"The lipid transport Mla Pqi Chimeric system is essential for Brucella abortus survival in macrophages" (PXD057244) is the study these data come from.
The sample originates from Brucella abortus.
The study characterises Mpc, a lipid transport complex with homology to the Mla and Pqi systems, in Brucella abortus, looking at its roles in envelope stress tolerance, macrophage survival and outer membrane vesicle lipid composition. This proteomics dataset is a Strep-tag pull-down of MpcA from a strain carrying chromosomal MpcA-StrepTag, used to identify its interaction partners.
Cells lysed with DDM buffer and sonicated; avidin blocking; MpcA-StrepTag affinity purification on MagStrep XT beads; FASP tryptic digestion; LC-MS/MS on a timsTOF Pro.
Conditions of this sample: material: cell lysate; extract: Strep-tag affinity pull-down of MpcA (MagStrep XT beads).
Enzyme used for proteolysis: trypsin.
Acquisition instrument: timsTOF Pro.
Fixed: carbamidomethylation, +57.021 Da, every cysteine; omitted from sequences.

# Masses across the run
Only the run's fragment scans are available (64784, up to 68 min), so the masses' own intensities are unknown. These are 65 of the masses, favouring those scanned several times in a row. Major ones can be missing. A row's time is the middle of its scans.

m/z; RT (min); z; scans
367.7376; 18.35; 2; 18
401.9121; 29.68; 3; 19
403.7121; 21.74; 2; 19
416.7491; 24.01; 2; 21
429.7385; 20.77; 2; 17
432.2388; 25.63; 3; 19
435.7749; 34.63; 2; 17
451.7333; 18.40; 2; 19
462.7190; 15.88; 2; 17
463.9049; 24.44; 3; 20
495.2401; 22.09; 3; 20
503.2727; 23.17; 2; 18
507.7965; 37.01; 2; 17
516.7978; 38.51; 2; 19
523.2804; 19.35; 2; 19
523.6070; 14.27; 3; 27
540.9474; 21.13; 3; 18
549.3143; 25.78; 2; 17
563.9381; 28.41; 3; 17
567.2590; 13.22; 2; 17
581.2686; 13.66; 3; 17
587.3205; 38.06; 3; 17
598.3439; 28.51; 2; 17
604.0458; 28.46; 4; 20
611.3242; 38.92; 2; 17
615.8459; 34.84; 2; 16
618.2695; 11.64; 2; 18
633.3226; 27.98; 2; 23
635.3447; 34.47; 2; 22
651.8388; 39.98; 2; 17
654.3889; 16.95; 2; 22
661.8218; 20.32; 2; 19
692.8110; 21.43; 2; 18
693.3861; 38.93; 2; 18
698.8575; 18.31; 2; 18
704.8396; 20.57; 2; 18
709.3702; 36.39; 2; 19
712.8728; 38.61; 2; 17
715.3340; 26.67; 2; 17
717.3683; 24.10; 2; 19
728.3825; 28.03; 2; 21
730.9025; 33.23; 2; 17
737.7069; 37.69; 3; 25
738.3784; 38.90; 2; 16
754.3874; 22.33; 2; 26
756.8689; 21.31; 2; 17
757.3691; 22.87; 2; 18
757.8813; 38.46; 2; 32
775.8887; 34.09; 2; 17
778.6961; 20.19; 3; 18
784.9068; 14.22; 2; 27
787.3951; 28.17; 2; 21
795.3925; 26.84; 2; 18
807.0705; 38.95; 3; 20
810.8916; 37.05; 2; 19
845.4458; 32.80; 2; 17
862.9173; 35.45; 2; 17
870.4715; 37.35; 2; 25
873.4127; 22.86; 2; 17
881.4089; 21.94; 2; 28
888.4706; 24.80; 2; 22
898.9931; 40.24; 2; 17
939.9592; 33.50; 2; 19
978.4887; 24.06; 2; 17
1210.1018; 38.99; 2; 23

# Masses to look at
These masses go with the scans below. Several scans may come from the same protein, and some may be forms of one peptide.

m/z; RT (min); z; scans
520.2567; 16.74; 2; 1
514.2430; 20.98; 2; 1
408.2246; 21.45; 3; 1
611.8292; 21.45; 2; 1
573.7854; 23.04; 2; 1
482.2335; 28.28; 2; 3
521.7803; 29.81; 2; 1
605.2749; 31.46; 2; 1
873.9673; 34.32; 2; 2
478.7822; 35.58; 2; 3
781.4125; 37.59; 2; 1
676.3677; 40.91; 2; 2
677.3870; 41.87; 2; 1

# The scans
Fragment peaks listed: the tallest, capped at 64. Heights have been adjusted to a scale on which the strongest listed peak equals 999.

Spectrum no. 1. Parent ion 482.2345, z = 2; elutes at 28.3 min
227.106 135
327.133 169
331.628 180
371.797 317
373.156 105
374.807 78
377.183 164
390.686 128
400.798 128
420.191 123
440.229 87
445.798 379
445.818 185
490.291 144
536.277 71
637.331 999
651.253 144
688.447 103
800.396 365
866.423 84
Peak labels: no assignments
Best candidate: no reliable match

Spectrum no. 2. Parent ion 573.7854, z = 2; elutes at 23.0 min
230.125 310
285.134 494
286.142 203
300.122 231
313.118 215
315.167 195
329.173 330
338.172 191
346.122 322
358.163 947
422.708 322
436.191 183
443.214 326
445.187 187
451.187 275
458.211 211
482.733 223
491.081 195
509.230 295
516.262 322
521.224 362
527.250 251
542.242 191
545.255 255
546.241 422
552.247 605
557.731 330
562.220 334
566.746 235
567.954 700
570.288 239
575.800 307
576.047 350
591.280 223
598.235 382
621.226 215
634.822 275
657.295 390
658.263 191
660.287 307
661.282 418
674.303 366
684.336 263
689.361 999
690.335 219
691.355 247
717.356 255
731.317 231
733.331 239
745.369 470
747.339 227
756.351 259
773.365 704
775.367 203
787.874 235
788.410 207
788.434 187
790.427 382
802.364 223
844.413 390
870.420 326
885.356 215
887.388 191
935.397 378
Peak labels: no assignments
Best candidate: no reliable match

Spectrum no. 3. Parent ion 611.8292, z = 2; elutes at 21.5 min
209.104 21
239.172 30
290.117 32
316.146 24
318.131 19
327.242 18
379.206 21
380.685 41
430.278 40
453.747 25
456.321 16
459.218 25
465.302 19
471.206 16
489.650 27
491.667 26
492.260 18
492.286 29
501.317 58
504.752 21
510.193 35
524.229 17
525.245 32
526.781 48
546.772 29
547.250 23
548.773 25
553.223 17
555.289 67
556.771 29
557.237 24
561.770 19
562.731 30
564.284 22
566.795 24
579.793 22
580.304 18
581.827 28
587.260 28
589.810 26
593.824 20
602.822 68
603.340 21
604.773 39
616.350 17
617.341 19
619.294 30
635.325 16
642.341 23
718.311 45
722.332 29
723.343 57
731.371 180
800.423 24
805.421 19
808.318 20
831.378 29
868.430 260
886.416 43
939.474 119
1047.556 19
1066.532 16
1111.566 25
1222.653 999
Peak labels: 430.278 (y4), 501.317 (y5 +A), 616.350 (y6 +D), 731.371 (y7 +D), 868.430 (y8 +H), 939.474 (y9 +A), 526.781 (y10^2+ +L), 555.289 (y11^2+ +G), 492.286 (b5), 546.772 (y11-NH3^2+), 602.822 (precursor-H2O^2+), 1222.653 (precursor)
Best candidate: IGLAHDDAALAR
Match confidence: 99%
Protein: threonine-phosphate decarboxylase (cobC, Q57CK3)

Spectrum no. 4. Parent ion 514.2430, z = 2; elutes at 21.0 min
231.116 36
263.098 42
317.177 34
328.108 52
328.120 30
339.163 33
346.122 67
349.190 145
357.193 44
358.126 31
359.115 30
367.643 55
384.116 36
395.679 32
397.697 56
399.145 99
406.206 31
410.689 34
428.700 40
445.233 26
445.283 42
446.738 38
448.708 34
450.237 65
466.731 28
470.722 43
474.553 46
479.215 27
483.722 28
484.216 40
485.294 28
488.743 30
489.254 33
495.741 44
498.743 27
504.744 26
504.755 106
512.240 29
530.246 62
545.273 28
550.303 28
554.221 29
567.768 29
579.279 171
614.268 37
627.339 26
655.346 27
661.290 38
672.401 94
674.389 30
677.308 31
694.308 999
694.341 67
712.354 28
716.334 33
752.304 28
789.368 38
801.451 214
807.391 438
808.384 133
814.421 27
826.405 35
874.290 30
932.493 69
Peak labels: 349.190 (y3 +AMK), 450.237 (y4 +T), 579.279 (y5 +E), 694.308 (y6 +D), 807.391 (y7 +I), 346.122 (internal DET)
Best candidate: GYIDETAMK
Match confidence: 99%
Protein: Hypothetical transglycosylase (BruAb1_0031, Q57FY3)

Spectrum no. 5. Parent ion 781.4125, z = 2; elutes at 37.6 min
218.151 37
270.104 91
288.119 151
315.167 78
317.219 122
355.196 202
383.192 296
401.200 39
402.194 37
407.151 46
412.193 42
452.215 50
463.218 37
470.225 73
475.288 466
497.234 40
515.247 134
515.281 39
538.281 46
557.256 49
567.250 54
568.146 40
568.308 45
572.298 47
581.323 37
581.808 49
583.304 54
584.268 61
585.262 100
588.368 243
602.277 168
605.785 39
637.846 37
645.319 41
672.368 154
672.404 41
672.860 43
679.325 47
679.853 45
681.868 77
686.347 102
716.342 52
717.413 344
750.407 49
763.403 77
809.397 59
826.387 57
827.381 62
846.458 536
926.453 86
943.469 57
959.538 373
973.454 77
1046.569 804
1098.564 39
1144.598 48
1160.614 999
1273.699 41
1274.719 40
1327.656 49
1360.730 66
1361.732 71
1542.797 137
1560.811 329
Peak labels: no assignments
Best candidate: no reliable match
Several fragments fit a peptide of similar m/z: AESINSLEELGTVAK (2+), giving 218.151 (y2), 288.119 (b3), 317.219 (y3), 401.200 (b4), 475.288 (y5), 515.247 (b5), 588.368 (y6), 602.277 (b6), 717.413 (y7), 846.458 (y8), 959.538 (y9), 973.454 (b9), 1046.569 (y10), 1160.614 (y11), 1273.699 (y12), 1360.730 (y13)

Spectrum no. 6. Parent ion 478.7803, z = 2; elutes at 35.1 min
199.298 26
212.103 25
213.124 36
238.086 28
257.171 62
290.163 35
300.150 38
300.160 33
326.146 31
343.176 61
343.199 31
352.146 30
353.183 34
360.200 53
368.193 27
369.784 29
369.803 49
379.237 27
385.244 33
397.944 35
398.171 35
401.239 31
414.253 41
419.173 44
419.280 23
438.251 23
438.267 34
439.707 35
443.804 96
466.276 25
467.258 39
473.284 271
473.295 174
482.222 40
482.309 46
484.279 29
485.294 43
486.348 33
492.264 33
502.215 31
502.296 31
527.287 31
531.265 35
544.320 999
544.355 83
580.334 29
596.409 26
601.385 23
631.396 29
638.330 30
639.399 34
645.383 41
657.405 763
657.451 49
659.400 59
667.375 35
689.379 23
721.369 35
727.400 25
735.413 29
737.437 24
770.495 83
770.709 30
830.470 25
Peak labels: 360.200 (y3 +ANR), 473.284 (y4 +L), 544.320 (y5 +A), 657.405 (y6 +L), 770.495 (y7 +L), 300.160 (b3 +DAL), 484.279 (b5 +LA), 343.176 (y3-NH3)
Best candidate: DALLALANR
Match confidence: 99%
Protein: threonine-phosphate decarboxylase (cobC, Q57CK3)

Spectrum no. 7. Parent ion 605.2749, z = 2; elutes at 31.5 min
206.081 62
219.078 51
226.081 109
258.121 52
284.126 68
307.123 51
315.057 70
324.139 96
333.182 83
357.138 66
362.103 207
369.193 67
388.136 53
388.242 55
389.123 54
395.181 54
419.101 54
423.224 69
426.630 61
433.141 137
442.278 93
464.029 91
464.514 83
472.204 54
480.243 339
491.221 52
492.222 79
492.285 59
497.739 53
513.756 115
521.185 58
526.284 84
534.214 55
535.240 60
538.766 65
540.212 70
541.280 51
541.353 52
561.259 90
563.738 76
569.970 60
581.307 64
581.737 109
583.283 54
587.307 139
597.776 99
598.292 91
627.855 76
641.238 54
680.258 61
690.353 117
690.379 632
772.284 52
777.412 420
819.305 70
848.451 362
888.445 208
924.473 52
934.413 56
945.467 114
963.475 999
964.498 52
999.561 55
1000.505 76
Peak labels: 423.224 (y3 +FEK), 480.243 (y4 +G), 690.379 (y6 +PI), 777.412 (y7 +S), 848.451 (y8 +A), 963.475 (y9 +D), 362.103 (b3 +DMD), 433.141 (b4 +A), 934.413 (b9), 945.467 (y9-H2O), 538.766 (y10-H2O^2+), 219.078 (a2)
Best candidate: DMDASPIGFEK
Match confidence: 99%
Protein: MTA/SAH nucleosidase family protein (BruAb2_0822, Q577G9)

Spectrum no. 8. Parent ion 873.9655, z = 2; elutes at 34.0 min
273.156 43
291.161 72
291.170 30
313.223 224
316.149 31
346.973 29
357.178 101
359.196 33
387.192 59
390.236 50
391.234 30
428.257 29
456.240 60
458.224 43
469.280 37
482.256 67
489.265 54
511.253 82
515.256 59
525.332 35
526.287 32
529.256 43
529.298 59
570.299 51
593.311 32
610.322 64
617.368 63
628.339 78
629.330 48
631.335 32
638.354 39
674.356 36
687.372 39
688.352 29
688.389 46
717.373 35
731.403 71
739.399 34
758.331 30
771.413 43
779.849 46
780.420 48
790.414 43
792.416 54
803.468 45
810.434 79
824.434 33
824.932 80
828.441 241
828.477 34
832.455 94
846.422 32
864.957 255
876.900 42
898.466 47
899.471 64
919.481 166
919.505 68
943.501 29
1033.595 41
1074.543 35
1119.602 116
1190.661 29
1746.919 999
Peak labels: 291.170 (y3 +SGK), 390.236 (y4 +V), 617.368 (y6 +NI), 731.403 (y8 +GG), 832.455 (y9 +T), 919.481 (y10 +S), 1119.602 (y12 +SL), 824.434 (y18^2+), 456.240 (b5), 628.339 (b7 +TA), 828.441 (b9 +SL), 273.156 (y3-H2O), 610.322 (b7-H2O), 810.434 (b9-H2O), 864.957 (precursor-H2O^2+), 1746.919 (precursor), 357.178 (internal AGID), 359.196 (internal ASLS), 387.192 (internal GIDT)
Best candidate: VAGIDTASLSTGGNIVSGK
Match confidence: 99%
Protein: MTA/SAH nucleosidase family protein (BruAb2_0822, Q577G9)

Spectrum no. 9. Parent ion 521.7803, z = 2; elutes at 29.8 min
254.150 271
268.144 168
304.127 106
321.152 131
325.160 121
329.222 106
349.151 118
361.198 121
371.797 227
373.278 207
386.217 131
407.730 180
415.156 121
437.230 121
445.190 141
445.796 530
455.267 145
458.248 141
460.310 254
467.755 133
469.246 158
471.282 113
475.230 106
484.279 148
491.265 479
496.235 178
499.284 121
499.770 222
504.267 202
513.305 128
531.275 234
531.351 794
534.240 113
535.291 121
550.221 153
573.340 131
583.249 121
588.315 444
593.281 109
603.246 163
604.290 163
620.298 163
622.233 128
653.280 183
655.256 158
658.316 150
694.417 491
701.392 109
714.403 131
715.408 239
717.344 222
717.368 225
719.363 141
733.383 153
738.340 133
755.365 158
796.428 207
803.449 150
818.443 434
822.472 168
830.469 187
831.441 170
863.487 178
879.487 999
Peak labels: 373.278 (y3 +LLK), 460.310 (y4 +S), 531.351 (y5 +A), 694.417 (y6 +Y), 822.472 (y7 +Q), 879.487 (y8 +G), 349.151 (b3 +YGQ), 583.249 (b5 +YA), 321.152 (a3)
Best candidate: YGQYASLLK
Match confidence: 99%
Protein: Hypothetical transglycosylase (BruAb1_0031, Q57FY3)

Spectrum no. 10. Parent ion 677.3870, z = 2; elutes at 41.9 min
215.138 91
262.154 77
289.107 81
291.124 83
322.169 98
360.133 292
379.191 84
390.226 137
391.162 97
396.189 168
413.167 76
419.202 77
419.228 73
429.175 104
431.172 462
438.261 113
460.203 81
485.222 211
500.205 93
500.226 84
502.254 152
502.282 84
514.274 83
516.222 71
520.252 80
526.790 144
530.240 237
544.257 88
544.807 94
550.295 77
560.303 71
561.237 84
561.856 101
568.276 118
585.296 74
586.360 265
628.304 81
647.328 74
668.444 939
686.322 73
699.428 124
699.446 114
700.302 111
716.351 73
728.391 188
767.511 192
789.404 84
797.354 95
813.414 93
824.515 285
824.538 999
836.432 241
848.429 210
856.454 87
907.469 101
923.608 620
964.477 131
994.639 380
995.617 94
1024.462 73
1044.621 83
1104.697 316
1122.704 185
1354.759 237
Peak labels: 668.444 (y6), 767.511 (y7 +V), 824.538 (y8 +G), 923.608 (y9 +V), 994.639 (y10 +A), 1122.704 (y11 +Q), 561.856 (y11^2+), 360.133 (b3 +ACQ), 431.172 (b4 +A), 530.240 (b5 +V), 686.322 (b7 +GV), 413.167 (b4-H2O)
Best candidate: ACQAVGVPLLGLR
Match confidence: 99%
Protein: MTA/SAH nucleosidase family protein (BruAb2_0822, Q577G9)

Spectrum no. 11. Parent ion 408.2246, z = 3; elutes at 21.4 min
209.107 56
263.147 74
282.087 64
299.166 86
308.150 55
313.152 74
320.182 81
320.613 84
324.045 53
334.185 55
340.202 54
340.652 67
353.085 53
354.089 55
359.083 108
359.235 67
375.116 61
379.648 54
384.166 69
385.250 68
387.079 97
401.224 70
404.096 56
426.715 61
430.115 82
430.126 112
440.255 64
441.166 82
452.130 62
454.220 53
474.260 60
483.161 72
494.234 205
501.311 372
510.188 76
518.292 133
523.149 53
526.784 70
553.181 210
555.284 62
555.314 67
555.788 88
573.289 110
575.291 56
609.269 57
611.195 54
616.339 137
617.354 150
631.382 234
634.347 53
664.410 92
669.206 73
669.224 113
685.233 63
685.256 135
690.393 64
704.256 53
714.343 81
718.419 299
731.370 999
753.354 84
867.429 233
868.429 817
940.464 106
Same neutral mass as scan 3, in a different charge state and at about the same time. Shared peaks include scan 3's y5, y6, y7, y8, y10^2+ and y11^2+.
Peak labels: 359.235 (y3 +LAR), 501.311 (y5 +AA), 616.339 (y6 +D), 731.370 (y7 +D), 868.429 (y8 +H), 526.784 (y10^2+ +LA), 555.284 (y11^2+ +G), 714.343 (y7-NH3)
Best candidate: IGLAHDDAALAR
Match confidence: 99%
Protein: threonine-phosphate decarboxylase (cobC, Q57CK3)

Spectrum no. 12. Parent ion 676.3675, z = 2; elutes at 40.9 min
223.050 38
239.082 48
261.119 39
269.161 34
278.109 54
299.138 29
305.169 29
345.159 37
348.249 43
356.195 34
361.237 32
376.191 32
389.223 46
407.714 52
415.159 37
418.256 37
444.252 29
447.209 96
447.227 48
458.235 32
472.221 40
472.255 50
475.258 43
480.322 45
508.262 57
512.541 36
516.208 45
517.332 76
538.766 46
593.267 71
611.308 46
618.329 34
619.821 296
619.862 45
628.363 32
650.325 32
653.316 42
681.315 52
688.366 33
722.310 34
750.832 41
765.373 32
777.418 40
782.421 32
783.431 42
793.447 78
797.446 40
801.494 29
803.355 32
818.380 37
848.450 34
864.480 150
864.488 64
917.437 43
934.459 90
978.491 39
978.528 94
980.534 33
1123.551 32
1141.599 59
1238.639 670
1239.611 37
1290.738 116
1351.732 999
Peak labels: 517.332 (y5), 793.447 (y7 +FE), 864.480 (y8 +A), 978.528 (y9 +N), 1141.599 (y10 +Y), 1238.639 (y11 +P), 619.821 (y11^2+), 934.459 (b8), 628.363 (y6-H2O), 611.308 (y11-NH3^2+), 356.195 (b3-H2O), 818.380 (b7-NH3), 917.437 (b8-NH3), 593.267 (internal PYNAF), 722.310 (internal PYNAFE)
Best candidate: IPYNAFEVLGTK
Match confidence: 99%
Protein: Hypothetical transglycosylase (BruAb1_0031, Q57FY3)

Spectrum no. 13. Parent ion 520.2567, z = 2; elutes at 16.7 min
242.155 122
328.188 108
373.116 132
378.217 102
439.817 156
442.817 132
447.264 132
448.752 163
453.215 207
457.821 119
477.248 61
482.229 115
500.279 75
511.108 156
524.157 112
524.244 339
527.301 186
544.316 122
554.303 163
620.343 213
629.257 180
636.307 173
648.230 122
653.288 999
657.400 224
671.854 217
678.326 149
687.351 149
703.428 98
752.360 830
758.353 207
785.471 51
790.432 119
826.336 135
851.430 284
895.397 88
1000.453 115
Peak labels: 453.215 (y3 +YDR), 524.244 (y4 +A), 653.288 (y5 +E), 752.360 (y6 +V), 851.430 (y7 +V), 328.188 (internal VVE)
Best candidate: STVVEAYDR
Match confidence: 99%
Protein: Transcriptional regulator, GNTR family/aminotransferase Class-I (BruAb1_1871, Q57B01)

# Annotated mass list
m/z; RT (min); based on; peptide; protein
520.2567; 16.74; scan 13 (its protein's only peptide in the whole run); STVVEAYDR; Transcriptional regulator, GNTR family/aminotransferase Class-I (Q57B01) (rests on one peptide)
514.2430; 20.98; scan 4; GYIDETAMK; Hypothetical transglycosylase (Q57FY3)
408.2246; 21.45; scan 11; IGLAHDDAALAR; cobC
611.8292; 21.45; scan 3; IGLAHDDAALAR; cobC
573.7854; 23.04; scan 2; unknown; -
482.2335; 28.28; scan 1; unknown; -
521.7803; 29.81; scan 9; YGQYASLLK; Hypothetical transglycosylase (Q57FY3)
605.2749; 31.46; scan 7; DMDASPIGFEK; MTA/SAH nucleosidase family protein (Q577G9)
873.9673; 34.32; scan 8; VAGIDTASLSTGGNIVSGK; MTA/SAH nucleosidase family protein (Q577G9)
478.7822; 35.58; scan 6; DALLALANR; cobC
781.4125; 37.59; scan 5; unknown; -
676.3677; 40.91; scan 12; IPYNAFEVLGTK; Hypothetical transglycosylase (Q57FY3)
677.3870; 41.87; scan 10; ACQAVGVPLLGLR; MTA/SAH nucleosidase family protein (Q577G9)

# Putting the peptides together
- Scans 3, 6 and 11: 2 peptides of threonine-phosphate decarboxylase (cobC, Q57CK3). These scans cover residues 150-158 and 313-324 of its 332 residues.
- Scans 4, 9 and 12: 3 peptides of Hypothetical transglycosylase (BruAb1_0031, Q57FY3). These scans cover residues 125-133, 161-172 and 196-204 of its 427 residues.
- Scans 7, 8 and 10: 3 peptides of MTA/SAH nucleosidase family protein (BruAb2_0822, Q577G9). These scans cover residues 87-97, 115-133 and 153-165 of its 210 residues.